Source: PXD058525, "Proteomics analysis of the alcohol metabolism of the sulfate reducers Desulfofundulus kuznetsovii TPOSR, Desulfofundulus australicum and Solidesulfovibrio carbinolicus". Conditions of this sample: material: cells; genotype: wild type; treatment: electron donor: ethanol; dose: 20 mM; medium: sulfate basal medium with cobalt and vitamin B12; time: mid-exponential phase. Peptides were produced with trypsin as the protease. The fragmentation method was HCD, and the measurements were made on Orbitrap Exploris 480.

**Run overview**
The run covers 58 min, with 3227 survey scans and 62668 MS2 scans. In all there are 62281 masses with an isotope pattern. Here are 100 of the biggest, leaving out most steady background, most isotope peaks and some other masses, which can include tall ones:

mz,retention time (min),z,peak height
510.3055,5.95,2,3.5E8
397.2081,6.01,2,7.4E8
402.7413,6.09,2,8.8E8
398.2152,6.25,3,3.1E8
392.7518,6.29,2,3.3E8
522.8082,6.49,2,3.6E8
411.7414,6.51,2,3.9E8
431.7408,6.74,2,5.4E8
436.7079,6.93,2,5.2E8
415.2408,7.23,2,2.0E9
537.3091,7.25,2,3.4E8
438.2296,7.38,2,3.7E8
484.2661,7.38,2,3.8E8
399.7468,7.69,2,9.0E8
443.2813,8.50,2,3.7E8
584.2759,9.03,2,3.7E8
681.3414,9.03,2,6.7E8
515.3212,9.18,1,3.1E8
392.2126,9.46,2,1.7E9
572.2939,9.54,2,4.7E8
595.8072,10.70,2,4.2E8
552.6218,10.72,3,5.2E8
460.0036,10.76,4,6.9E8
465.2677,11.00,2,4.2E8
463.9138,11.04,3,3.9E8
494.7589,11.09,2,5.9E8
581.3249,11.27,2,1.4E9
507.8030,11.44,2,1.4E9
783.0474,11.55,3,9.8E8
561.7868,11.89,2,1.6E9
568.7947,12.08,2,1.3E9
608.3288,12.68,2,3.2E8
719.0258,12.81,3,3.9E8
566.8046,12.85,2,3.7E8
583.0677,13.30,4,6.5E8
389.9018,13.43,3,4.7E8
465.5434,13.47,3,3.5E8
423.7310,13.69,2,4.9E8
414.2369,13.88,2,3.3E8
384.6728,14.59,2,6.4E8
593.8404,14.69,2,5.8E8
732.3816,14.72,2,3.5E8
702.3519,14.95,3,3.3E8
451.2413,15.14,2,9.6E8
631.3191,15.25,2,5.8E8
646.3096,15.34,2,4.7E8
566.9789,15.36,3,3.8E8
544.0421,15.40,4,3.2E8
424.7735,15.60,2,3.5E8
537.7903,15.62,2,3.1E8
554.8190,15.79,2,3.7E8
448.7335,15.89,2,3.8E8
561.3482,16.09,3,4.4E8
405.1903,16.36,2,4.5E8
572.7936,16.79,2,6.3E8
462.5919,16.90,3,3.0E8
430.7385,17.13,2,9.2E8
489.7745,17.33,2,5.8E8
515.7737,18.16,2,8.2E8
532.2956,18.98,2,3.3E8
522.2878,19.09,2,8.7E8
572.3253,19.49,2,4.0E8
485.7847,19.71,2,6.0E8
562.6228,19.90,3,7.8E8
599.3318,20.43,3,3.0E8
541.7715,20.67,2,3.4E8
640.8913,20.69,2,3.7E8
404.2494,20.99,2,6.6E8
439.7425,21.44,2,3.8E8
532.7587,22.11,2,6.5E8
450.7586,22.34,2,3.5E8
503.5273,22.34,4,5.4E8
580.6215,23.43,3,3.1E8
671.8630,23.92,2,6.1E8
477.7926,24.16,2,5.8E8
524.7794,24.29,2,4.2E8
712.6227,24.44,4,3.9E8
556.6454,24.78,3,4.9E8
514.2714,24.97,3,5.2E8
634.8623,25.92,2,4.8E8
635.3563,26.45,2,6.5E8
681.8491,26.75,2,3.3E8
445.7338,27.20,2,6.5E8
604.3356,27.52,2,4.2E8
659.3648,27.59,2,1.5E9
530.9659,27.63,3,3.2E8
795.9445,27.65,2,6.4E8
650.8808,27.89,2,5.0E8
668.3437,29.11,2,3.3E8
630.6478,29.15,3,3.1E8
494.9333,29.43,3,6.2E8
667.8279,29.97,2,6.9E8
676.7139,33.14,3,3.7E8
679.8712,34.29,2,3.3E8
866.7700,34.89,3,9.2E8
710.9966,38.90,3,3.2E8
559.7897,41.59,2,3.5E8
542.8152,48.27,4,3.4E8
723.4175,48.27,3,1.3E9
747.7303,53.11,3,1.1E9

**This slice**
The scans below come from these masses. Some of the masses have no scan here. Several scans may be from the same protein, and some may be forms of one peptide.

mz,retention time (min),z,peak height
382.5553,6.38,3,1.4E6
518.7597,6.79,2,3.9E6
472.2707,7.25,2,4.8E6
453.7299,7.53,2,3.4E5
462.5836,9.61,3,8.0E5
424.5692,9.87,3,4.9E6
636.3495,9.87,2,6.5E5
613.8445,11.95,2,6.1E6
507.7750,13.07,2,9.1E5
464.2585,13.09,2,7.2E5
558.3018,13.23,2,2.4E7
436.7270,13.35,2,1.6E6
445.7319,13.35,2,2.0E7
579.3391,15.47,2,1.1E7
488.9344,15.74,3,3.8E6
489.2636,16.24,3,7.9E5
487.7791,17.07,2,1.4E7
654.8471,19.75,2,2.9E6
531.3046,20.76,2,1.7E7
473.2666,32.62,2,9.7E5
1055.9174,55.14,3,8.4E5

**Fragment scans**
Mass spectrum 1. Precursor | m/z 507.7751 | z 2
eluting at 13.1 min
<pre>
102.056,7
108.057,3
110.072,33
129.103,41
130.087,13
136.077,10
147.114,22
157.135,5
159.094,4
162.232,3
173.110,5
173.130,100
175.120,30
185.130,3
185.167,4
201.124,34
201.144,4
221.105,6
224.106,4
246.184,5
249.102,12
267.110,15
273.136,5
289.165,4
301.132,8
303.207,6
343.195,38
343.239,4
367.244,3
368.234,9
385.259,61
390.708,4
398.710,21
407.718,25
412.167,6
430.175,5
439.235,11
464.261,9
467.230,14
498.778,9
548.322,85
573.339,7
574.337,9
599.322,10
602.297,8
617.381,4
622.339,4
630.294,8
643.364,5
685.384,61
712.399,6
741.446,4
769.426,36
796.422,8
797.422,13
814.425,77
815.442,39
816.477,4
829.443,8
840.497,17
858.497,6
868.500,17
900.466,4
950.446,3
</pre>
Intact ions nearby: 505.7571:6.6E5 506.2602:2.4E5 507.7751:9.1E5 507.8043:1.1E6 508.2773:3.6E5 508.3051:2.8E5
Peptide: SIEHYPIR (99%)
Source protein: DNA gyrase subunit A (gyrA, A0A4P6HF42, Solidesulfovibrio carbinolicus)
Fragment matches:
<pre>
102.056,7 = Imm-E
108.057,3 = ?
110.072,33 = Imm-H
129.103,41 = ?
130.087,13 = ?
136.077,10 = Imm-Y
147.114,22 = ?
157.135,5 = ?
159.094,4 = ?
162.232,3 = ?
173.110,5 = ?
173.130,100 = a2
175.120,30 = y1
185.130,3 = ?
185.167,4 = ?
201.124,34 = b2
201.144,4 = ?
221.105,6 = ?
224.106,4 = ?
246.184,5 = ?
249.102,12 = int EH-H2O
267.110,15 = int EH
273.136,5 = int HY-CO
289.165,4 = ?
301.132,8 = int HY
303.207,6 = ?
343.195,38 = y5^2
343.239,4 = ?
367.244,3 = ?
368.234,9 = y3-NH3
385.259,61 = y3
390.708,4 = ?
398.710,21 = y6-H2O^2
407.718,25 = y6^2
412.167,6 = int EHY-H2O
430.175,5 = int EHY
439.235,11 = a4
464.261,9 = y7^2
467.230,14 = b4
498.778,9 = precursor-H2O^2
548.322,85 = y4
573.339,7 = ?
574.337,9 = ?
599.322,10 = ?
602.297,8 = a5
617.381,4 = ?
622.339,4 = ?
630.294,8 = b5
643.364,5 = ?
685.384,61 = y5
712.399,6 = ?
741.446,4 = ?
769.426,36 = ?
796.422,8 = y6-H2O
797.422,13 = ?
814.425,77 = y6
815.442,39 = ?
816.477,4 = ?
829.443,8 = ?
840.497,17 = ?
858.497,6 = ?
868.500,17 = ?
900.466,4 = ?
950.446,3 = ?
</pre>

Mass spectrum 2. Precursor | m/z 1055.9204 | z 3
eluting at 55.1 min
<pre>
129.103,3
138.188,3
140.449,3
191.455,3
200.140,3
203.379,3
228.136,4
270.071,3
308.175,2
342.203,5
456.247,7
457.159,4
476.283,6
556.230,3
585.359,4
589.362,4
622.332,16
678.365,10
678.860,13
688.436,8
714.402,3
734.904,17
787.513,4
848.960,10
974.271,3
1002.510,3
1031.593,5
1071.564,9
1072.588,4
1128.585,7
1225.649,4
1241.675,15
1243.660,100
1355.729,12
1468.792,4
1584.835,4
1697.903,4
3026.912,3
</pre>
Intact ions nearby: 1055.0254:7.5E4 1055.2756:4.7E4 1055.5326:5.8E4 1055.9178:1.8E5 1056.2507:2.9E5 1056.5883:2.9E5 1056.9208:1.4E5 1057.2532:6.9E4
Peptide: KTEILEDLEGINILDLIPDEDVVITLSR (99%)
Source protein: DNA gyrase subunit A (gyrA, A0A4P6HF42, Solidesulfovibrio carbinolicus)
Fragment matches:
<pre>
129.103,3 = ?
138.188,3 = ?
140.449,3 = ?
191.455,3 = ?
200.140,3 = int IN-CO
203.379,3 = ?
228.136,4 = int IN
270.071,3 = ?
308.175,2 = ?
342.203,5 = int ILD
456.247,7 = int NILD
457.159,4 = int PDED
476.283,6 = y4
556.230,3 = int PDEDV
585.359,4 = b5
589.362,4 = y5
622.332,16 = y11^2
678.365,10 = b12^2
678.860,13 = y12^2
688.436,8 = y6
714.402,3 = b6
734.904,17 = b13^2
787.513,4 = y7
848.960,10 = b15^2
974.271,3 = ?
1002.510,3 = ?
1031.593,5 = y9
1071.564,9 = b9
1072.588,4 = ?
1128.585,7 = b10
1225.649,4 = y11-H2O
1241.675,15 = b11
1243.660,100 = y11
1355.729,12 = b12
1468.792,4 = b13
1584.835,4 = y14
1697.903,4 = y15
3026.912,3 = ?
</pre>

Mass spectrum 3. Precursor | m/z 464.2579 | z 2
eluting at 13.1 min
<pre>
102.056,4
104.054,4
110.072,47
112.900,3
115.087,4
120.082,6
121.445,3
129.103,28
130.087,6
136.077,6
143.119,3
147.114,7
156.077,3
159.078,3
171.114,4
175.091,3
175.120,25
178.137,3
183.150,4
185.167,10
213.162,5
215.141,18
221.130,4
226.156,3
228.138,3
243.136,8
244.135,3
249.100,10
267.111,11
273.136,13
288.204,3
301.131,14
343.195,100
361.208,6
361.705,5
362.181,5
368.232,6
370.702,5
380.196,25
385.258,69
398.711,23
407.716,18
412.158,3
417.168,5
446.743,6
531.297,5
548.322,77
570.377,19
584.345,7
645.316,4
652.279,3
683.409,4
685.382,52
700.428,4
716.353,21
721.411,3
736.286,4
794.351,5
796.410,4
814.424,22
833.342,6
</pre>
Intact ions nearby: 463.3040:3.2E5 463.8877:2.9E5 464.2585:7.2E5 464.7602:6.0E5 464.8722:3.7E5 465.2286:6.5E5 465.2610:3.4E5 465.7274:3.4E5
Compared with scan 1, this peptide measures about 87.03 Da lighter. The two peak together, so the shorter may have broken off the longer in the ion source. Recurring here: scan 1's y1, y3, y4, y5, y5^2, y6 and y6^2. Shifted by that mass: scan 1's b4 to 380.20 (b3 here).
Peptide: IEHYPIR (99%)
Source protein: DNA gyrase subunit A (gyrA, A0A4P6HF42, Solidesulfovibrio carbinolicus)
Fragment matches:
<pre>
102.056,4 = Imm-E
104.054,4 = ?
110.072,47 = Imm-H
112.900,3 = ?
115.087,4 = ?
120.082,6 = ?
121.445,3 = ?
129.103,28 = ?
130.087,6 = ?
136.077,6 = Imm-Y
143.119,3 = ?
147.114,7 = ?
156.077,3 = ?
159.078,3 = ?
171.114,4 = ?
175.091,3 = ?
175.120,25 = y1
178.137,3 = ?
183.150,4 = ?
185.167,10 = ?
213.162,5 = ?
215.141,18 = a2
221.130,4 = ?
226.156,3 = ?
228.138,3 = ?
243.136,8 = b2
244.135,3 = ?
249.100,10 = int EH-H2O
267.111,11 = int EH
273.136,13 = int HY-CO
288.204,3 = y2
301.131,14 = int HY
343.195,100 = y5^2
361.208,6 = ?
361.705,5 = ?
362.181,5 = b3-H2O
368.232,6 = y3-NH3
370.702,5 = ?
380.196,25 = b3
385.258,69 = y3
398.711,23 = y6-H2O^2
407.716,18 = y6^2
412.158,3 = ?
417.168,5 = ?
446.743,6 = ?
531.297,5 = y4-NH3
548.322,77 = y4
570.377,19 = ?
584.345,7 = ?
645.316,4 = ?
652.279,3 = ?
683.409,4 = ?
685.382,52 = y5
700.428,4 = ?
716.353,21 = ?
721.411,3 = ?
736.286,4 = ?
794.351,5 = ?
796.410,4 = y6-H2O
814.424,22 = y6
833.342,6 = ?
</pre>

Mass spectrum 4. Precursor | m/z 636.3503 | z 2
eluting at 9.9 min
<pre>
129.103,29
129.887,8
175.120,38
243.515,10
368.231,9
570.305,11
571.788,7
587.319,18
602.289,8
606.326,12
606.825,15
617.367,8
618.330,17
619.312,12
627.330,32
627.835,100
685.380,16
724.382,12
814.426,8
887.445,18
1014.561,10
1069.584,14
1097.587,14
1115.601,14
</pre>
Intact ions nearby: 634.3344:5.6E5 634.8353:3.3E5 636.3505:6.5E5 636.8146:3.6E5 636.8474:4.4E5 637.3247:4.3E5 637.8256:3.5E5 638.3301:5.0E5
Relative to scan 1, this peptide measures about 257.15 Da heavier. Recurring here: scan 1's y1, y5 and y6. Moved by the same mass: that scan's b4 to 724.38 (b6 here), b5 to 887.45 (b7 here).
Peptide: RTSIEHYPIR (99%)
Source protein: DNA gyrase subunit A (gyrA, A0A4P6HF42, Solidesulfovibrio carbinolicus)
Fragment matches:
<pre>
129.103,29 = ?
129.887,8 = ?
175.120,38 = y1
243.515,10 = ?
368.231,9 = y3-NH3
570.305,11 = ?
571.788,7 = ?
587.319,18 = b5
602.289,8 = ?
606.326,12 = ?
606.825,15 = ?
617.367,8 = ?
618.330,17 = ?
619.312,12 = ?
627.330,32 = precursor-H2O^2
627.835,100 = precursor-NH3^2
685.380,16 = y5
724.382,12 = b6
814.426,8 = y6
887.445,18 = b7
1014.561,10 = y8
1069.584,14 = a9
1097.587,14 = b9
1115.601,14 = y9
</pre>

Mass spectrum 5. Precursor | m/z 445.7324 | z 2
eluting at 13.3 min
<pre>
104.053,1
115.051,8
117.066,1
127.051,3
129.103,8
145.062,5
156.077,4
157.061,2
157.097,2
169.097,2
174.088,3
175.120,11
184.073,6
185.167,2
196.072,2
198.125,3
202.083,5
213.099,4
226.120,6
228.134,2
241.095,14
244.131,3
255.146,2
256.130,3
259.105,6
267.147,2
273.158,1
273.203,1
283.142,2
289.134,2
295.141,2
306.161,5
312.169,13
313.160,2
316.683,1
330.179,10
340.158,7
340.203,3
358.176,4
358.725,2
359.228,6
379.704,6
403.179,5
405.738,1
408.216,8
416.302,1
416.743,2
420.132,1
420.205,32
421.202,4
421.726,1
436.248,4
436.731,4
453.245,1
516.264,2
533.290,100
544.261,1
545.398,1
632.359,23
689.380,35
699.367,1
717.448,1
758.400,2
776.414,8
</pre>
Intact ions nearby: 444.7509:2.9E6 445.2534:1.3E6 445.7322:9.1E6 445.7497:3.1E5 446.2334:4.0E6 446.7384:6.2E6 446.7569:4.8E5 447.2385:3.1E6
Peptide: GGSGVINMR (99%)
Source protein: DNA gyrase subunit A (gyrA, A0A4P6HF42, Solidesulfovibrio carbinolicus)
Fragment matches:
<pre>
104.053,1 = Imm-M
115.051,8 = b2
117.066,1 = int GS-CO
127.051,3 = int GS-H2O
129.103,8 = int GV-CO
145.062,5 = int GS
156.077,4 = ?
157.061,2 = ?
157.097,2 = int GV
169.097,2 = ?
174.088,3 = a3
175.120,11 = y1
184.073,6 = b3-H2O
185.167,2 = ?
196.072,2 = ?
198.125,3 = ?
202.083,5 = b3
213.099,4 = ?
226.120,6 = int SGV-H2O
228.134,2 = int IN
241.095,14 = b4-H2O
244.131,3 = int SGV
255.146,2 = ?
256.130,3 = ?
259.105,6 = b4
267.147,2 = y4^2
273.158,1 = ?
273.203,1 = ?
283.142,2 = ?
289.134,2 = y2-NH3
295.141,2 = ?
306.161,5 = y2
312.169,13 = ?
313.160,2 = ?
316.683,1 = y5^2
330.179,10 = a5
340.158,7 = ?
340.203,3 = ?
358.176,4 = b5
358.725,2 = ?
359.228,6 = ?
379.704,6 = y7-H2O^2
403.179,5 = y3-NH3
405.738,1 = ?
408.216,8 = y8-H2O^2
416.302,1 = ?
416.743,2 = ?
420.132,1 = ?
420.205,32 = y3
421.202,4 = ?
421.726,1 = ?
436.248,4 = ?
436.731,4 = precursor-H2O^2
453.245,1 = b6-H2O
516.264,2 = y4-NH3
533.290,100 = y4
544.261,1 = ?
545.398,1 = ?
632.359,23 = y5
689.380,35 = y6
699.367,1 = ?
717.448,1 = ?
758.400,2 = y7-H2O
776.414,8 = y7
</pre>

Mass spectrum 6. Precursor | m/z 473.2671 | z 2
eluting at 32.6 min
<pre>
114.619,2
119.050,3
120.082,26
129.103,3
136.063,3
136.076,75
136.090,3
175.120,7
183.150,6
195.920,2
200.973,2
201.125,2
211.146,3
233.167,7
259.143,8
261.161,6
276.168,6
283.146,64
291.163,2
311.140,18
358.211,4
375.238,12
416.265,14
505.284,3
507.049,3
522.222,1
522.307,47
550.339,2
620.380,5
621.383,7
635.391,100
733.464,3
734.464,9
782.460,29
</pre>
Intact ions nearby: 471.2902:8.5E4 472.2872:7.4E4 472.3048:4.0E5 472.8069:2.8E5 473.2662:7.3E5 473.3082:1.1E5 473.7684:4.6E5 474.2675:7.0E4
Peptide: YFLFVTR (99%)
Source protein: DNA gyrase subunit A (gyrA, A0A4P6HF42, Solidesulfovibrio carbinolicus)
Fragment matches:
<pre>
114.619,2 = ?
119.050,3 = ?
120.082,26 = Imm-F
129.103,3 = ?
136.063,3 = ?
136.076,75 = Imm-Y
136.090,3 = ?
175.120,7 = y1
183.150,6 = ?
195.920,2 = ?
200.973,2 = ?
201.125,2 = int VT
211.146,3 = ?
233.167,7 = int FL-CO
259.143,8 = y2-NH3
261.161,6 = int FL
276.168,6 = y2
283.146,64 = a2
291.163,2 = ?
311.140,18 = b2
358.211,4 = y3-NH3
375.238,12 = y3
416.265,14 = ?
505.284,3 = y4-NH3
507.049,3 = ?
522.222,1 = ?
522.307,47 = y4
550.339,2 = ?
620.380,5 = ?
621.383,7 = ?
635.391,100 = y5
733.464,3 = ?
734.464,9 = ?
782.460,29 = y6
</pre>

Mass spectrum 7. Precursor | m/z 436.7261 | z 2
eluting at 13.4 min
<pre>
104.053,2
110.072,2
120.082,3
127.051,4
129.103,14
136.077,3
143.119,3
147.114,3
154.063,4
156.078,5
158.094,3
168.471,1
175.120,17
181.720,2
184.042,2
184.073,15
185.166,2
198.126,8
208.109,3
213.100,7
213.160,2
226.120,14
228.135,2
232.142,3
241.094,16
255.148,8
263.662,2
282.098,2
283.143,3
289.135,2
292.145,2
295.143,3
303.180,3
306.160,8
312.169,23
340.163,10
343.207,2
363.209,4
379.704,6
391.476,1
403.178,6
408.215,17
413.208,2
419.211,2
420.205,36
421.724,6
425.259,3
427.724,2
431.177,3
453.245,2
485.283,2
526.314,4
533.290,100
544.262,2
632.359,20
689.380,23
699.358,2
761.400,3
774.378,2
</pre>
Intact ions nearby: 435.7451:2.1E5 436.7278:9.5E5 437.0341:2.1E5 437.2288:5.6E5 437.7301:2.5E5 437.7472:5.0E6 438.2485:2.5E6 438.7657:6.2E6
Relative to scan 5, this peptide measures about 18.01 Da lighter. Shared peaks include scan 5's y1, y2, y3, y4, y5 and y6. Shifted by that mass: scan 5's b3 to 184.07, b4 to 241.09, b5 to 340.16.
Peptide: GGS(-h2o)GVINMR (90%)
Source protein: DNA gyrase subunit A (gyrA, A0A4P6HF42, Solidesulfovibrio carbinolicus)
Fragment matches:
<pre>
104.053,2 = Imm-M
110.072,2 = ?
120.082,3 = ?
127.051,4 = int GS(-h2o)
129.103,14 = ?
136.077,3 = ?
143.119,3 = ?
147.114,3 = ?
154.063,4 = ?
156.078,5 = a3
158.094,3 = y1-NH3
168.471,1 = ?
175.120,17 = y1
181.720,2 = ?
184.042,2 = ?
184.073,15 = b3
185.166,2 = int VI-CO
198.126,8 = ?
208.109,3 = int S(-h2o)GV-H2O
213.100,7 = a4
213.160,2 = int VI
226.120,14 = int S(-h2o)GV
228.135,2 = int IN
232.142,3 = ?
241.094,16 = b4
255.148,8 = ?
263.662,2 = ?
282.098,2 = ?
283.143,3 = int GS(-h2o)GV
289.135,2 = y2-NH3
292.145,2 = ?
295.143,3 = ?
303.180,3 = ?
306.160,8 = y2
312.169,23 = a5
340.163,10 = b5
343.207,2 = ?
363.209,4 = ?
379.704,6 = y7^2
391.476,1 = ?
403.178,6 = y3-NH3
408.215,17 = y8^2
413.208,2 = ?
419.211,2 = ?
420.205,36 = y3
421.724,6 = ?
425.259,3 = ?
427.724,2 = precursor-H2O^2
431.177,3 = ?
453.245,2 = b6
485.283,2 = ?
526.314,4 = ?
533.290,100 = y4
544.262,2 = ?
632.359,20 = y5
689.380,23 = y6
699.358,2 = ?
761.400,3 = ?
774.378,2 = ?
</pre>

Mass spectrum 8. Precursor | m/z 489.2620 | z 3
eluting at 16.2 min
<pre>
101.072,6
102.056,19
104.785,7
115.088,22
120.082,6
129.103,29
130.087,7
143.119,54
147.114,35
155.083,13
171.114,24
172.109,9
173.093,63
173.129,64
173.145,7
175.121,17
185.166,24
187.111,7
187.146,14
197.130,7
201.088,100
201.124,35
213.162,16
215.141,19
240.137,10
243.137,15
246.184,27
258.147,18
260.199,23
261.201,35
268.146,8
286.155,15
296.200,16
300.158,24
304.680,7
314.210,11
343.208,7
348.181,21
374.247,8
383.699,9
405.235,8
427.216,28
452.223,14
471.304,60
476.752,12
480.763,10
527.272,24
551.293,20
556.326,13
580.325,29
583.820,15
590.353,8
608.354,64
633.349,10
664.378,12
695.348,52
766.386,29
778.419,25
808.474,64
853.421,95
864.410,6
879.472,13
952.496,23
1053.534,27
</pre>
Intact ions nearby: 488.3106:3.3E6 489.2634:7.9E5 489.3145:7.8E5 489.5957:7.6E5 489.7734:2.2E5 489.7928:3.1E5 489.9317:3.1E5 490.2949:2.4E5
Peptide: AEVLTVSAN(deam)GYGKR (99%)
Source protein: DNA gyrase subunit A (gyrA, A0A4P6HF42, Solidesulfovibrio carbinolicus)
Fragment matches:
<pre>
101.072,6 = ?
102.056,19 = Imm-E
104.785,7 = ?
115.088,22 = ?
120.082,6 = ?
129.103,29 = ?
130.087,7 = ?
143.119,54 = ?
147.114,35 = ?
155.083,13 = ?
171.114,24 = ?
172.109,9 = y3-NH3^2
173.093,63 = a2
173.129,64 = ?
173.145,7 = ?
175.121,17 = y1
185.166,24 = ?
187.111,7 = ?
187.146,14 = ?
197.130,7 = ?
201.088,100 = b2
201.124,35 = ?
213.162,16 = ?
215.141,19 = ?
240.137,10 = int VSA-H2O
243.137,15 = ?
246.184,27 = ?
258.147,18 = int VSA
260.199,23 = ?
261.201,35 = ?
268.146,8 = ?
286.155,15 = ?
296.200,16 = int VLT-H2O
300.158,24 = b3
304.680,7 = ?
314.210,11 = int VLT
343.208,7 = y3-NH3
348.181,21 = y6^2
374.247,8 = ?
383.699,9 = y7^2
405.235,8 = ?
427.216,28 = y8^2
452.223,14 = ?
471.304,60 = ?
476.752,12 = y9^2
480.763,10 = ?
527.272,24 = y10^2
551.293,20 = ?
556.326,13 = ?
580.325,29 = y5
583.820,15 = y11^2
590.353,8 = ?
608.354,64 = ?
633.349,10 = y12^2
664.378,12 = ?
695.348,52 = y6
766.386,29 = y7
778.419,25 = ?
808.474,64 = ?
853.421,95 = y8
864.410,6 = ?
879.472,13 = ?
952.496,23 = y9
1053.534,27 = y10
</pre>

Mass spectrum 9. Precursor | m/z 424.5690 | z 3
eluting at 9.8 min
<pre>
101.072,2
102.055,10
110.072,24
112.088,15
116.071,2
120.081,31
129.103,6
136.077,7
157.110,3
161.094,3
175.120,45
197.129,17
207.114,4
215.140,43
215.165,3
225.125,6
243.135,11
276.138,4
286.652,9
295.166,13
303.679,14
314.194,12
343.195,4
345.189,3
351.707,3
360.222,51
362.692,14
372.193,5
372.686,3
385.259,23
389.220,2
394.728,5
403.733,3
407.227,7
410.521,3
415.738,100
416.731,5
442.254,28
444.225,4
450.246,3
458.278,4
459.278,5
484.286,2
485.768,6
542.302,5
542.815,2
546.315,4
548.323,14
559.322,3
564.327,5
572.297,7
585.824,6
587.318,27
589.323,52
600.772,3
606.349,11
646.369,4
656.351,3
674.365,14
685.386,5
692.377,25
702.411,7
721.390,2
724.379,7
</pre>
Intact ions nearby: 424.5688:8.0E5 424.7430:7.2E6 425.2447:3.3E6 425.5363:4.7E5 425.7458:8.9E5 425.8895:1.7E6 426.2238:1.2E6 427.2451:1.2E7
Same neutral mass as scan 4, at another charge and at about the same time. Recurring here: that scan's b5, b6, y1 and y5.
Peptide: RTSIEHYPIR (99%)
Source protein: DNA gyrase subunit A (gyrA, A0A4P6HF42, Solidesulfovibrio carbinolicus)
Fragment matches:
<pre>
101.072,2 = ?
102.055,10 = Imm-E
110.072,24 = Imm-H
112.088,15 = Imm-R-NH3
116.071,2 = ?
120.081,31 = ?
129.103,6 = ?
136.077,7 = Imm-Y
157.110,3 = y1-H2O
161.094,3 = ?
175.120,45 = y1
197.129,17 = ?
207.114,4 = ?
215.140,43 = ?
215.165,3 = ?
225.125,6 = ?
243.135,11 = ?
276.138,4 = ?
286.652,9 = ?
295.166,13 = ?
303.679,14 = ?
314.194,12 = ?
343.195,4 = y5^2
345.189,3 = b3
351.707,3 = ?
360.222,51 = ?
362.692,14 = b6^2
372.193,5 = ?
372.686,3 = ?
385.259,23 = y3
389.220,2 = ?
394.728,5 = ?
403.733,3 = ?
407.227,7 = ?
410.521,3 = ?
415.738,100 = ?
416.731,5 = ?
442.254,28 = ?
444.225,4 = b7^2
450.246,3 = ?
458.278,4 = b4
459.278,5 = ?
484.286,2 = ?
485.768,6 = ?
542.302,5 = ?
542.815,2 = ?
546.315,4 = ?
548.323,14 = y4
559.322,3 = a5
564.327,5 = ?
572.297,7 = ?
585.824,6 = ?
587.318,27 = b5
589.323,52 = ?
600.772,3 = ?
606.349,11 = ?
646.369,4 = ?
656.351,3 = ?
674.365,14 = ?
685.386,5 = y5
692.377,25 = ?
702.411,7 = ?
721.390,2 = ?
724.379,7 = b6
</pre>

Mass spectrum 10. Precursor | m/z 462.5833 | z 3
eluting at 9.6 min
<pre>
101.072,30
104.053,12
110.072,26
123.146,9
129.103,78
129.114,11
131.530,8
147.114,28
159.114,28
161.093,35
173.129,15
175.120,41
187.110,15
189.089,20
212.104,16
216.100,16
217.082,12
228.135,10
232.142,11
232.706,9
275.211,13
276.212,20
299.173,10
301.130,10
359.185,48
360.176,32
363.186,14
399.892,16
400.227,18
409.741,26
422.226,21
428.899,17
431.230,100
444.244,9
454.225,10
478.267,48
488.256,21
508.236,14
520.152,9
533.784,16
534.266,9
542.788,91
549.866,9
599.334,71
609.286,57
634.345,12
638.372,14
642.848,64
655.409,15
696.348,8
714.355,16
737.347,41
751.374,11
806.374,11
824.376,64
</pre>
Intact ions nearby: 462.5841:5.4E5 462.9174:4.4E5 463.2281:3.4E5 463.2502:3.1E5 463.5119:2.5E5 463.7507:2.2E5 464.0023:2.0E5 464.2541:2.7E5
Peptide: TSIEHYPIRNR (99%)
Source protein: DNA gyrase subunit A (gyrA, A0A4P6HF42, Solidesulfovibrio carbinolicus)
Fragment matches:
<pre>
101.072,30 = ?
104.053,12 = ?
110.072,26 = Imm-H
123.146,9 = ?
129.103,78 = ?
129.114,11 = Imm-R
131.530,8 = ?
147.114,28 = ?
159.114,28 = ?
161.093,35 = a2
173.129,15 = ?
175.120,41 = y1
187.110,15 = ?
189.089,20 = b2
212.104,16 = ?
216.100,16 = ?
217.082,12 = ?
228.135,10 = ?
232.142,11 = ?
232.706,9 = ?
275.211,13 = ?
276.212,20 = ?
299.173,10 = ?
301.130,10 = ?
359.185,48 = ?
360.176,32 = ?
363.186,14 = ?
399.892,16 = y9^3
400.227,18 = y9^3 iso1
409.741,26 = y6^2
422.226,21 = ?
428.899,17 = y10^3
431.230,100 = ?
444.244,9 = ?
454.225,10 = ?
478.267,48 = y7^2
488.256,21 = ?
508.236,14 = ?
520.152,9 = ?
533.784,16 = y8-H2O^2
534.266,9 = y8-NH3^2
542.788,91 = y8^2
549.866,9 = ?
599.334,71 = y9^2
609.286,57 = ?
634.345,12 = y10-NH3^2
638.372,14 = y5-NH3
642.848,64 = y10^2
655.409,15 = y5
696.348,8 = ?
714.355,16 = ?
737.347,41 = ?
751.374,11 = ?
806.374,11 = ?
824.376,64 = ?
</pre>

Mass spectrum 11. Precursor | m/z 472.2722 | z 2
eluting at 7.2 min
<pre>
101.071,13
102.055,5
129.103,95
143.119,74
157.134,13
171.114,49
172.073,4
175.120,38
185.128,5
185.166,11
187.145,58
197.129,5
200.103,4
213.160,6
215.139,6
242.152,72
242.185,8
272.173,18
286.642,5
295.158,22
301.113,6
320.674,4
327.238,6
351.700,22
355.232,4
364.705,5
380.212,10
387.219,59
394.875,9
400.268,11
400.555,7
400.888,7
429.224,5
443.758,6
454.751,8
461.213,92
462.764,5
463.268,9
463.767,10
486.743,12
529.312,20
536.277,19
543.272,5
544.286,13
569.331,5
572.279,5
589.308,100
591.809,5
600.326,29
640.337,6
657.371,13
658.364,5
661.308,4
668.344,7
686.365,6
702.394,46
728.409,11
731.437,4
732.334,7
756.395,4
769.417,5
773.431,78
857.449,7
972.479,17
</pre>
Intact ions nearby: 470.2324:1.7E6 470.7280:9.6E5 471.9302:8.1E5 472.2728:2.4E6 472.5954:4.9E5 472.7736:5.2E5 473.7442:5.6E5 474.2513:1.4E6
Peptide: GIALKGNDR (99%)
Source protein: DNA gyrase subunit A (gyrA, A0A4P6HF42, Solidesulfovibrio carbinolicus)
Fragment matches:
<pre>
101.071,13 = ?
102.055,5 = ?
129.103,95 = ?
143.119,74 = a2
157.134,13 = int IA-CO
171.114,49 = b2
172.073,4 = int GN
175.120,38 = y1
185.128,5 = int IA
185.166,11 = ?
187.145,58 = ?
197.129,5 = ?
200.103,4 = ?
213.160,6 = ?
215.139,6 = ?
242.152,72 = b3
242.185,8 = ?
272.173,18 = ?
286.642,5 = y5-NH3^2
295.158,22 = y5^2
301.113,6 = ?
320.674,4 = ?
327.238,6 = ?
351.700,22 = y6^2
355.232,4 = b4
364.705,5 = ?
380.212,10 = ?
387.219,59 = y7^2
394.875,9 = ?
400.268,11 = ?
400.555,7 = ?
400.888,7 = ?
429.224,5 = ?
443.758,6 = y8^2
454.751,8 = ?
461.213,92 = y4
462.764,5 = ?
463.268,9 = precursor-H2O^2
463.767,10 = precursor-H2O^2 iso1
486.743,12 = ?
529.312,20 = ?
536.277,19 = ?
543.272,5 = ?
544.286,13 = ?
569.331,5 = ?
572.279,5 = y5-NH3
589.308,100 = y5
591.809,5 = ?
600.326,29 = ?
640.337,6 = ?
657.371,13 = ?
658.364,5 = ?
661.308,4 = ?
668.344,7 = ?
686.365,6 = ?
702.394,46 = y6
728.409,11 = ?
731.437,4 = ?
732.334,7 = ?
756.395,4 = ?
769.417,5 = b8
773.431,78 = y7
857.449,7 = ?
972.479,17 = ?
</pre>

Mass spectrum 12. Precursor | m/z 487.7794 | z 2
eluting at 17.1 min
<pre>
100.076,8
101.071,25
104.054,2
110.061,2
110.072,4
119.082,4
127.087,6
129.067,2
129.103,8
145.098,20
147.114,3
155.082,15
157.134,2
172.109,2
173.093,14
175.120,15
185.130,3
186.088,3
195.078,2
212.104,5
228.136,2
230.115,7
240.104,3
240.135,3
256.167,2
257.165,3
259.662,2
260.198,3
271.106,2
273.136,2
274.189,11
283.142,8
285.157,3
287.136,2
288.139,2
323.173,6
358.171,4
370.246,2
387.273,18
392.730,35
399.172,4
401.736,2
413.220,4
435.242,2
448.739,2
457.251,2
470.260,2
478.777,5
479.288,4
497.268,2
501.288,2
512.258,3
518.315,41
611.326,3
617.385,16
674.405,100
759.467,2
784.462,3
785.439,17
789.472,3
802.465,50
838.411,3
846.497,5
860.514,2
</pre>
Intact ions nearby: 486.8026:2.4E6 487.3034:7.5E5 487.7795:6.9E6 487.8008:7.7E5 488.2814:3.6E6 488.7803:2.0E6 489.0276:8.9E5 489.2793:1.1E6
Peptide: ATQGVMLVR (99%)
Source protein: DNA gyrase subunit A (gyrA, A0A4P6HF42, Solidesulfovibrio carbinolicus)
Fragment matches:
<pre>
100.076,8 = ?
101.071,25 = Imm-Q
104.054,2 = Imm-M
110.061,2 = ?
110.072,4 = ?
119.082,4 = ?
127.087,6 = ?
129.067,2 = ?
129.103,8 = ?
145.098,20 = a2
147.114,3 = ?
155.082,15 = b2-H2O
157.134,2 = ?
172.109,2 = ?
173.093,14 = b2
175.120,15 = y1
185.130,3 = ?
186.088,3 = int QG
195.078,2 = ?
212.104,5 = int TQ-H2O
228.136,2 = ?
230.115,7 = int TQ
240.104,3 = ?
240.135,3 = ?
256.167,2 = ?
257.165,3 = y2-NH3
259.662,2 = y4^2
260.198,3 = ?
271.106,2 = ?
273.136,2 = ?
274.189,11 = y2
283.142,8 = b3-H2O
285.157,3 = int QGV
287.136,2 = int TQG
288.139,2 = int GVM
323.173,6 = ?
358.171,4 = b4
370.246,2 = y3-NH3
387.273,18 = y3
392.730,35 = ?
399.172,4 = ?
401.736,2 = y7^2
413.220,4 = ?
435.242,2 = ?
448.739,2 = ?
457.251,2 = ?
470.260,2 = ?
478.777,5 = precursor-H2O^2
479.288,4 = ?
497.268,2 = ?
501.288,2 = y4-NH3
512.258,3 = ?
518.315,41 = y4
611.326,3 = ?
617.385,16 = y5
674.405,100 = y6
759.467,2 = ?
784.462,3 = ?
785.439,17 = y7-NH3
789.472,3 = ?
802.465,50 = y7
838.411,3 = ?
846.497,5 = ?
860.514,2 = ?
</pre>

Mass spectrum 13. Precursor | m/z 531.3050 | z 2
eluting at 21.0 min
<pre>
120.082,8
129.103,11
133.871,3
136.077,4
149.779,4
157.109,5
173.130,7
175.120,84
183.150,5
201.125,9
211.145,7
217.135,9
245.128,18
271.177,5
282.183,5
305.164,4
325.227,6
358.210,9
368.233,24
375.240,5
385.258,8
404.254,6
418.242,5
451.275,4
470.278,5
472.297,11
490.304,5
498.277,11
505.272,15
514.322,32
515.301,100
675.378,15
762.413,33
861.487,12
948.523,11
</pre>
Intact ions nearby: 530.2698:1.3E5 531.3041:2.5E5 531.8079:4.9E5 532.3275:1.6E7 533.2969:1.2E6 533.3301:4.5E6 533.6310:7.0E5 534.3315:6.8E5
Peptide: LSVSGISSVGR (99%)
Source protein: DNA gyrase subunit A (gyrA, A0A4P6HF42, Solidesulfovibrio carbinolicus)
Fragment matches:
<pre>
120.082,8 = ?
129.103,11 = ?
133.871,3 = ?
136.077,4 = ?
149.779,4 = ?
157.109,5 = y1-H2O
173.130,7 = a2
175.120,84 = y1
183.150,5 = ?
201.125,9 = b2
211.145,7 = ?
217.135,9 = ?
245.128,18 = ?
271.177,5 = ?
282.183,5 = b3-H2O
305.164,4 = ?
325.227,6 = ?
358.210,9 = ?
368.233,24 = ?
375.240,5 = ?
385.258,8 = ?
404.254,6 = ?
418.242,5 = y4
451.275,4 = ?
470.278,5 = ?
472.297,11 = ?
490.304,5 = ?
498.277,11 = ?
505.272,15 = y5
514.322,32 = ?
515.301,100 = ?
675.378,15 = y7
762.413,33 = y8
861.487,12 = y9
948.523,11 = y10
</pre>

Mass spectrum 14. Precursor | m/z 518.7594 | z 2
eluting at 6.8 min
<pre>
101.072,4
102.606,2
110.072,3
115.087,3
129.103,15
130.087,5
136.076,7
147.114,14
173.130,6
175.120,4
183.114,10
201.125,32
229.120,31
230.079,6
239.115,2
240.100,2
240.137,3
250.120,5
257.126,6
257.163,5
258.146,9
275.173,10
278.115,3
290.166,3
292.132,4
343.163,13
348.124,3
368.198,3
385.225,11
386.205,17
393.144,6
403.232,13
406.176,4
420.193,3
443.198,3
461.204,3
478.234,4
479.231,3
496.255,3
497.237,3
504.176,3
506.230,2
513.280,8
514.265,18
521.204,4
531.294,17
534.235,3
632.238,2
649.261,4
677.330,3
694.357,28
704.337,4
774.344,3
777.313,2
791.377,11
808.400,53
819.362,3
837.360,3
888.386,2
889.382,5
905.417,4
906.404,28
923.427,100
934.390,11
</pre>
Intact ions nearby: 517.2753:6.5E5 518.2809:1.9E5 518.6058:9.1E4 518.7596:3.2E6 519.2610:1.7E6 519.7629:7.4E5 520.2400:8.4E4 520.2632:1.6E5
Peptide: IDNYQQQK (99%)
Source protein: DNA gyrase subunit A (gyrA, A0A4P6HF42, Solidesulfovibrio carbinolicus)
Fragment matches:
<pre>
101.072,4 = Imm-Q
102.606,2 = ?
110.072,3 = ?
115.087,3 = ?
129.103,15 = y1-H2O
130.087,5 = y1-NH3
136.076,7 = Imm-Y
147.114,14 = y1
173.130,6 = ?
175.120,4 = ?
183.114,10 = ?
201.125,32 = a2
229.120,31 = b2
230.079,6 = int DN
239.115,2 = ?
240.100,2 = ?
240.137,3 = ?
250.120,5 = int NY-CO
257.126,6 = int QQ
257.163,5 = y2-H2O
258.146,9 = y2-NH3
275.173,10 = y2
278.115,3 = int NY
290.166,3 = ?
292.132,4 = int YQ
343.163,13 = b3
348.124,3 = ?
368.198,3 = ?
385.225,11 = ?
386.205,17 = y3-NH3
393.144,6 = int DNY
403.232,13 = y3
406.176,4 = int NYQ
420.193,3 = int YQQ
443.198,3 = ?
461.204,3 = ?
478.234,4 = a4
479.231,3 = ?
496.255,3 = ?
497.237,3 = ?
504.176,3 = ?
506.230,2 = b4
513.280,8 = y4-H2O
514.265,18 = y4-NH3
521.204,4 = int DNYQ
531.294,17 = y4
534.235,3 = int NYQQ
632.238,2 = ?
649.261,4 = ?
677.330,3 = y5-NH3
694.357,28 = y5
704.337,4 = ?
774.344,3 = ?
777.313,2 = ?
791.377,11 = y6-NH3
808.400,53 = y6
819.362,3 = ?
837.360,3 = ?
888.386,2 = ?
889.382,5 = ?
905.417,4 = y7-H2O
906.404,28 = y7-NH3
923.427,100 = y7
934.390,11 = ?
</pre>

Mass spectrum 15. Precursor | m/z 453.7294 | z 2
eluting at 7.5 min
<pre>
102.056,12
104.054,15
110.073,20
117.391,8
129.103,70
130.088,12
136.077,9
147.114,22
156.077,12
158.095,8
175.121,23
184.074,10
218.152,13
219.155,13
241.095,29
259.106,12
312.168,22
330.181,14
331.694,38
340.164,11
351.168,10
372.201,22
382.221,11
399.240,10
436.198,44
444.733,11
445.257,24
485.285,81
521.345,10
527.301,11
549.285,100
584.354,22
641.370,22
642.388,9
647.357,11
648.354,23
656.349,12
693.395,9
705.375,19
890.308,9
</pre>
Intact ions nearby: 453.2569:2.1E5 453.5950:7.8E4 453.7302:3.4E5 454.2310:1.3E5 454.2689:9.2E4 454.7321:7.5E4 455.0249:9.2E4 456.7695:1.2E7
Compared with scan 5, the neutral mass is about 15.99 Da heavier. The peaks in common include that scan's b4 and y1. Moved by the same mass: scan 5's y3 to 436.20, y4 to 549.29, y5 to 648.35, y6 to 705.38.
Peptide: GGSGVINM(ox)R (99%)
Source protein: DNA gyrase subunit A (gyrA, A0A4P6HF42, Solidesulfovibrio carbinolicus)
Fragment matches:
<pre>
102.056,12 = ?
104.054,15 = Imm-M
110.073,20 = ?
117.391,8 = ?
129.103,70 = ?
130.088,12 = ?
136.077,9 = ?
147.114,22 = ?
156.077,12 = ?
158.095,8 = y1-NH3
175.121,23 = y1
184.074,10 = b3-H2O
218.152,13 = ?
219.155,13 = ?
241.095,29 = b4-H2O
259.106,12 = b4
312.168,22 = ?
330.181,14 = ?
331.694,38 = ?
340.164,11 = b5-H2O
351.168,10 = ?
372.201,22 = y3-CH4SO
382.221,11 = ?
399.240,10 = ?
436.198,44 = y3
444.733,11 = ?
445.257,24 = ?
485.285,81 = y4-CH4SO
521.345,10 = ?
527.301,11 = ?
549.285,100 = y4
584.354,22 = y5-CH4SO
641.370,22 = ?
642.388,9 = ?
647.357,11 = ?
648.354,23 = y5
656.349,12 = ?
693.395,9 = ?
705.375,19 = y6
890.308,9 = ?
</pre>

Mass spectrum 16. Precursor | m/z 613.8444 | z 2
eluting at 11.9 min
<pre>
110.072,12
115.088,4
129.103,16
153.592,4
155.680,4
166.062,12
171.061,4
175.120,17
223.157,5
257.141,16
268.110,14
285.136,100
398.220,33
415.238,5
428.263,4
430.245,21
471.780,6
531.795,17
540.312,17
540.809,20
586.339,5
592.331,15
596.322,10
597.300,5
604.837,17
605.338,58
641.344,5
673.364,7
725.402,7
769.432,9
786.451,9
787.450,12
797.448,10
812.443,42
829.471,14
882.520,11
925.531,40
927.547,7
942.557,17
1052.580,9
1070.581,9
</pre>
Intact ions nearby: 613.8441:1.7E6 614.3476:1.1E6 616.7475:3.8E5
Peptide: FHISGVRPTGR (99%)
Source protein: DNA gyrase subunit A (gyrA, A0A4P6HF42, Solidesulfovibrio carbinolicus)
Fragment matches:
<pre>
110.072,12 = Imm-H
115.088,4 = ?
129.103,16 = ?
153.592,4 = ?
155.680,4 = ?
166.062,12 = ?
171.061,4 = ?
175.120,17 = y1
223.157,5 = ?
257.141,16 = a2
268.110,14 = ?
285.136,100 = b2
398.220,33 = b3
415.238,5 = y8^2
428.263,4 = ?
430.245,21 = y4
471.780,6 = y9^2
531.795,17 = y10-NH3^2
540.312,17 = y10^2
540.809,20 = y10^2 iso1
586.339,5 = ?
592.331,15 = ?
596.322,10 = ?
597.300,5 = ?
604.837,17 = precursor-H2O^2
605.338,58 = precursor-NH3^2
641.344,5 = b6
673.364,7 = ?
725.402,7 = y7-NH3
769.432,9 = ?
786.451,9 = ?
787.450,12 = ?
797.448,10 = b7
812.443,42 = y8-NH3
829.471,14 = y8
882.520,11 = ?
925.531,40 = y9-NH3
927.547,7 = ?
942.557,17 = y9
1052.580,9 = b10
1070.581,9 = ?
</pre>

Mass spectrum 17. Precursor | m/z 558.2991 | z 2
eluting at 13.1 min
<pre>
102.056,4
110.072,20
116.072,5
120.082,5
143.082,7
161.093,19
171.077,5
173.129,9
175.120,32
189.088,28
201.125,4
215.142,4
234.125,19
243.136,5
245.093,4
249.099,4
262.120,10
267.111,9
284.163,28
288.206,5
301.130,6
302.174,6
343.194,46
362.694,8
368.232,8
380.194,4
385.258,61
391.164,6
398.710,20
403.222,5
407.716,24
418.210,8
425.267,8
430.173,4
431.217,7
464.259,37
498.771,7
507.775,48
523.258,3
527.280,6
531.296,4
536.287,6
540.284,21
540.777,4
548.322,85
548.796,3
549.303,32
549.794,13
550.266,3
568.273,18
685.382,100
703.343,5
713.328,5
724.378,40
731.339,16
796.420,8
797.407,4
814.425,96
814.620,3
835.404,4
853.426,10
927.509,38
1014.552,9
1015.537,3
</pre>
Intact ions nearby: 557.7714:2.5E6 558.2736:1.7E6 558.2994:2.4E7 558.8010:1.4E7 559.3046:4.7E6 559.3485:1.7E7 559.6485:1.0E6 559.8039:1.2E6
Relative to scan 1, this peptide measures about 101.05 Da heavier. The peaks in common include that scan's y1, y3, y4, y5, y5^2, y6, y6^2 and y7^2. Shifted by that mass: scan 1's b2 to 302.17 (b3 here), b4 to 568.27 (b5 here), b5 to 731.34 (b6 here).
Peptide: TSIEHYPIR (99%)
Source protein: DNA gyrase subunit A (gyrA, A0A4P6HF42, Solidesulfovibrio carbinolicus)
Fragment matches:
<pre>
102.056,4 = Imm-E
110.072,20 = Imm-H
116.072,5 = ?
120.082,5 = ?
143.082,7 = ?
161.093,19 = a2
171.077,5 = b2-H2O
173.129,9 = int SI-CO
175.120,32 = y1
189.088,28 = b2
201.125,4 = int SI
215.142,4 = int IE-CO
234.125,19 = ?
243.136,5 = int IE
245.093,4 = ?
249.099,4 = int EH-H2O
262.120,10 = ?
267.111,9 = int EH
284.163,28 = b3-H2O
288.206,5 = y2
301.130,6 = int HY
302.174,6 = b3
343.194,46 = y5^2
362.694,8 = ?
368.232,8 = y3-NH3
380.194,4 = int IEH
385.258,61 = y3
391.164,6 = ?
398.710,20 = y6-H2O^2
403.222,5 = a4
407.716,24 = y6^2
418.210,8 = ?
425.267,8 = ?
430.173,4 = int EHY
431.217,7 = b4
464.259,37 = y7^2
498.771,7 = y8-H2O^2
507.775,48 = y8^2
523.258,3 = ?
527.280,6 = ?
531.296,4 = y4-NH3
536.287,6 = ?
540.284,21 = a5
540.777,4 = ?
548.322,85 = y4
548.796,3 = ?
549.303,32 = ?
549.794,13 = ?
550.266,3 = b5-H2O
568.273,18 = b5
685.382,100 = y5
703.343,5 = a6
713.328,5 = b6-H2O
724.378,40 = ?
731.339,16 = b6
796.420,8 = y6-H2O
797.407,4 = ?
814.425,96 = y6
814.620,3 = ?
835.404,4 = ?
853.426,10 = ?
927.509,38 = y7
1014.552,9 = y8
1015.537,3 = ?
</pre>
Another precursor seems to contribute: NFEPSDHLR/2 at m/z 557.77, with 262.12: b2; 391.16: b3; 425.27: y3; 724.38: y6; 853.43: y7

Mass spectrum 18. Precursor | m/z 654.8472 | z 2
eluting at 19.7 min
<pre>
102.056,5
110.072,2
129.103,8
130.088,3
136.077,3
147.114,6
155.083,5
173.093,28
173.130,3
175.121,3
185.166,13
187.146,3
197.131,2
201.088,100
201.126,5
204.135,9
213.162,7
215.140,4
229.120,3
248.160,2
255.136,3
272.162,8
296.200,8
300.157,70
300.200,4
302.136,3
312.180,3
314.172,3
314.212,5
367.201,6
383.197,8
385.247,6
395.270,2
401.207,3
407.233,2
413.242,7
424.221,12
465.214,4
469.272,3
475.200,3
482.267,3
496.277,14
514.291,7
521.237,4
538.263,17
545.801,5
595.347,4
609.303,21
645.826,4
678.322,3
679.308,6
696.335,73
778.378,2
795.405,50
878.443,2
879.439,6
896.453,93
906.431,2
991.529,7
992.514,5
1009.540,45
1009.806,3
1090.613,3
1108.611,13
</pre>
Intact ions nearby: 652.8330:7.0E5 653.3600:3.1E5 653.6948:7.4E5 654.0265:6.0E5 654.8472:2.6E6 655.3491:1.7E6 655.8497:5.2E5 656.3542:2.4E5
Compared with scan 8, this peptide measures about 157.08 Da lighter. Shared peaks include that scan's b2 and b3. Shifted by that mass: scan 8's y6 to 538.26 (y5 here), y7 to 609.30 (y6 here), y8 to 696.34 (y7 here), y9 to 795.41 (y8 here), y10 to 896.45 (y9 here).
Peptide: AEVLTVSANGYGK (99%)
Source protein: DNA gyrase subunit A (gyrA, A0A4P6HF42, Solidesulfovibrio carbinolicus)
Fragment matches:
<pre>
102.056,5 = Imm-E
110.072,2 = ?
129.103,8 = y1-H2O
130.088,3 = y1-NH3
136.077,3 = Imm-Y
147.114,6 = y1
155.083,5 = ?
173.093,28 = a2
173.130,3 = int TV-CO
175.121,3 = ?
185.166,13 = int VL-CO
187.146,3 = int LT-CO
197.131,2 = int LT-H2O
201.088,100 = b2
201.126,5 = int TV
204.135,9 = y2
213.162,7 = int VL
215.140,4 = int LT
229.120,3 = int EV
248.160,2 = ?
255.136,3 = ?
272.162,8 = a3
296.200,8 = int VLT-H2O
300.157,70 = b3
300.200,4 = ?
302.136,3 = ?
312.180,3 = ?
314.172,3 = ?
314.212,5 = int VLT
367.201,6 = y3
383.197,8 = ?
385.247,6 = a4
395.270,2 = ?
401.207,3 = ?
407.233,2 = ?
413.242,7 = b4
424.221,12 = y4
465.214,4 = ?
469.272,3 = ?
475.200,3 = ?
482.267,3 = ?
496.277,14 = b5-H2O
514.291,7 = b5
521.237,4 = y5-NH3
538.263,17 = y5
545.801,5 = y11-H2O^2
595.347,4 = b6-H2O
609.303,21 = y6
645.826,4 = ?
678.322,3 = y7-H2O
679.308,6 = y7-NH3
696.335,73 = y7
778.378,2 = y8-NH3
795.405,50 = y8
878.443,2 = y9-H2O
879.439,6 = ?
896.453,93 = y9
906.431,2 = ?
991.529,7 = y10-H2O
992.514,5 = y10-NH3
1009.540,45 = y10
1009.806,3 = ?
1090.613,3 = ?
1108.611,13 = y11
</pre>

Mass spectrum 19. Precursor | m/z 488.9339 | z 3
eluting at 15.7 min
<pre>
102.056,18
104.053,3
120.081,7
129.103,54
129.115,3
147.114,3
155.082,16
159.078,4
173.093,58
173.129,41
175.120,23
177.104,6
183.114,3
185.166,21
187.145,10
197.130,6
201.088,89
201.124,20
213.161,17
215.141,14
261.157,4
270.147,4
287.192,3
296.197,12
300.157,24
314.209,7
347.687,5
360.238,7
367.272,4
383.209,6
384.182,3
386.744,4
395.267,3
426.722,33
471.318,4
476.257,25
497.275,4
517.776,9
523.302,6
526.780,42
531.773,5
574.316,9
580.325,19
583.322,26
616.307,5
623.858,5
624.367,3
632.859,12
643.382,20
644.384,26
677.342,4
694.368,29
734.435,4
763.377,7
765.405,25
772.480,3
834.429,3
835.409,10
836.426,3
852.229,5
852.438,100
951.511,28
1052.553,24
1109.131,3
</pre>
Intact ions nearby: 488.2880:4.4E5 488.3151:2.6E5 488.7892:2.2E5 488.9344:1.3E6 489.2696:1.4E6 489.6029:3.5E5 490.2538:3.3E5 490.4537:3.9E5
Relative to scan 8, the neutral mass is about 0.98 Da lighter. Shared peaks include that scan's b2, b3, y1 and y5. Shifted by that mass, divided by the ion's charge: that scan's y6 to 694.37, y6^2 to 347.69, y7 to 765.41, y7^2 to 383.21, y8 to 852.44.
Peptide: AEVLTVSANGYGKR (99%)
Source protein: DNA gyrase subunit A (gyrA, A0A4P6HF42, Solidesulfovibrio carbinolicus)
Fragment matches:
<pre>
102.056,18 = Imm-E
104.053,3 = ?
120.081,7 = ?
129.103,54 = ?
129.115,3 = Imm-R
147.114,3 = ?
155.082,16 = ?
159.078,4 = int SA
173.093,58 = a2
173.129,41 = int TV-CO
175.120,23 = y1
177.104,6 = ?
183.114,3 = int TV-H2O
185.166,21 = int VL-CO
187.145,10 = int LT-CO
197.130,6 = int LT-H2O
201.088,89 = b2
201.124,20 = int TV
213.161,17 = int VL
215.141,14 = int LT
261.157,4 = ?
270.147,4 = ?
287.192,3 = ?
296.197,12 = int VLT-H2O
300.157,24 = b3
314.209,7 = int VLT
347.687,5 = y6^2
360.238,7 = y3
367.272,4 = ?
383.209,6 = y7^2
384.182,3 = ?
386.744,4 = ?
395.267,3 = ?
426.722,33 = y8^2
471.318,4 = ?
476.257,25 = y9^2
497.275,4 = ?
517.776,9 = y10-H2O^2
523.302,6 = y4
526.780,42 = y10^2
531.773,5 = ?
574.316,9 = y11-H2O^2
580.325,19 = y5
583.322,26 = y11^2
616.307,5 = ?
623.858,5 = y12-H2O^2
624.367,3 = ?
632.859,12 = y12^2
643.382,20 = ?
644.384,26 = ?
677.342,4 = y6-NH3
694.368,29 = y6
734.435,4 = ?
763.377,7 = ?
765.405,25 = y7
772.480,3 = ?
834.429,3 = y8-H2O
835.409,10 = y8-NH3
836.426,3 = ?
852.229,5 = ?
852.438,100 = y8
951.511,28 = y9
1052.553,24 = y10
1109.131,3 = ?
</pre>

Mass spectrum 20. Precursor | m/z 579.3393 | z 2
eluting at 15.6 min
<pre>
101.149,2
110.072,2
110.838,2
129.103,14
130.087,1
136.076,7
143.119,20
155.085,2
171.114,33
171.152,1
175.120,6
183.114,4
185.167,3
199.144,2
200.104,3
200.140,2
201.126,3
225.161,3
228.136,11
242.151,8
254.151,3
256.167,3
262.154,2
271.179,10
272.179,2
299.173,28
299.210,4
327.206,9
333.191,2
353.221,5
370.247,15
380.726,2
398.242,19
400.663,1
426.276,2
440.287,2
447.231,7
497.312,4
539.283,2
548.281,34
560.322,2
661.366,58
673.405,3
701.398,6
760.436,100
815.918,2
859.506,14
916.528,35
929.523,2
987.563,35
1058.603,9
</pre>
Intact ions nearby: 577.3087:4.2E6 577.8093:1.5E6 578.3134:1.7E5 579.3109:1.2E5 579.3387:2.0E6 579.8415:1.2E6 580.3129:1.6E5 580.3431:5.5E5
Peptide: VAAGVVITNASR (99%)
Source protein: DNA gyrase subunit A (gyrA, A0A4P6HF42, Solidesulfovibrio carbinolicus)
Fragment matches:
<pre>
101.149,2 = ?
110.072,2 = ?
110.838,2 = ?
129.103,14 = ?
130.087,1 = ?
136.076,7 = ?
143.119,20 = a2
155.085,2 = ?
171.114,33 = b2
171.152,1 = int VV-CO
175.120,6 = y1
183.114,4 = ?
185.167,3 = ?
199.144,2 = int VV
200.104,3 = int AAG
200.140,2 = ?
201.126,3 = ?
225.161,3 = ?
228.136,11 = int AGV
242.151,8 = b3
254.151,3 = ?
256.167,3 = int GVV
262.154,2 = y2
271.179,10 = a4
272.179,2 = ?
299.173,28 = b4
299.210,4 = ?
327.206,9 = int AGVV
333.191,2 = y3
353.221,5 = ?
370.247,15 = a5
380.726,2 = y7^2
398.242,19 = b5
400.663,1 = ?
426.276,2 = ?
440.287,2 = ?
447.231,7 = y4
497.312,4 = b6
539.283,2 = ?
548.281,34 = y5
560.322,2 = ?
661.366,58 = y6
673.405,3 = ?
701.398,6 = ?
760.436,100 = y7
815.918,2 = ?
859.506,14 = y8
916.528,35 = y9
929.523,2 = ?
987.563,35 = y10
1058.603,9 = y11
</pre>

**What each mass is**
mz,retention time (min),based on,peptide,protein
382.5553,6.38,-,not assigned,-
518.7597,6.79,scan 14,IDNYQQQK,gyrA
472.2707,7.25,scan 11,GIALKGNDR,gyrA
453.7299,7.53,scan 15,GGSGVINM(ox)R,gyrA
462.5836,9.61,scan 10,TSIEHYPIRNR,gyrA
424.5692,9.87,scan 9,RTSIEHYPIR,gyrA
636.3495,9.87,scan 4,RTSIEHYPIR,gyrA
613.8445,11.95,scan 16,FHISGVRPTGR,gyrA
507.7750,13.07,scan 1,SIEHYPIR,gyrA
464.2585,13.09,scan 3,IEHYPIR,gyrA
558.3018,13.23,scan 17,TSIEHYPIR,gyrA
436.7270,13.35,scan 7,GGS(-h2o)GVINMR,gyrA
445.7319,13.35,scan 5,GGSGVINMR,gyrA
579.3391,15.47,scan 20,VAAGVVITNASR,gyrA
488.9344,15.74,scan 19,AEVLTVSANGYGKR,gyrA
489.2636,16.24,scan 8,AEVLTVSAN(deam)GYGKR,gyrA
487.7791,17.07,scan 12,ATQGVMLVR,gyrA
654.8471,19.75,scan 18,AEVLTVSANGYGK,gyrA
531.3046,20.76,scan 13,LSVSGISSVGR,gyrA
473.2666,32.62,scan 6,YFLFVTR,gyrA
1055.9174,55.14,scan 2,KTEILEDLEGINILDLIPDEDVVITLSR,gyrA

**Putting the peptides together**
- Scans 1, 2, 3, 4, 5, 6, 7, 8, 9, 10, 11, 12, 13, 14, 15, 16, 17, 18, 19 and 20: 16 peptides of DNA gyrase subunit A (gyrA, A0A4P6HF42, Solidesulfovibrio carbinolicus). These scans cover residues 477-504, 513-520, 604-610, 665-675, 682-736 and 768-787 of its 813 residues.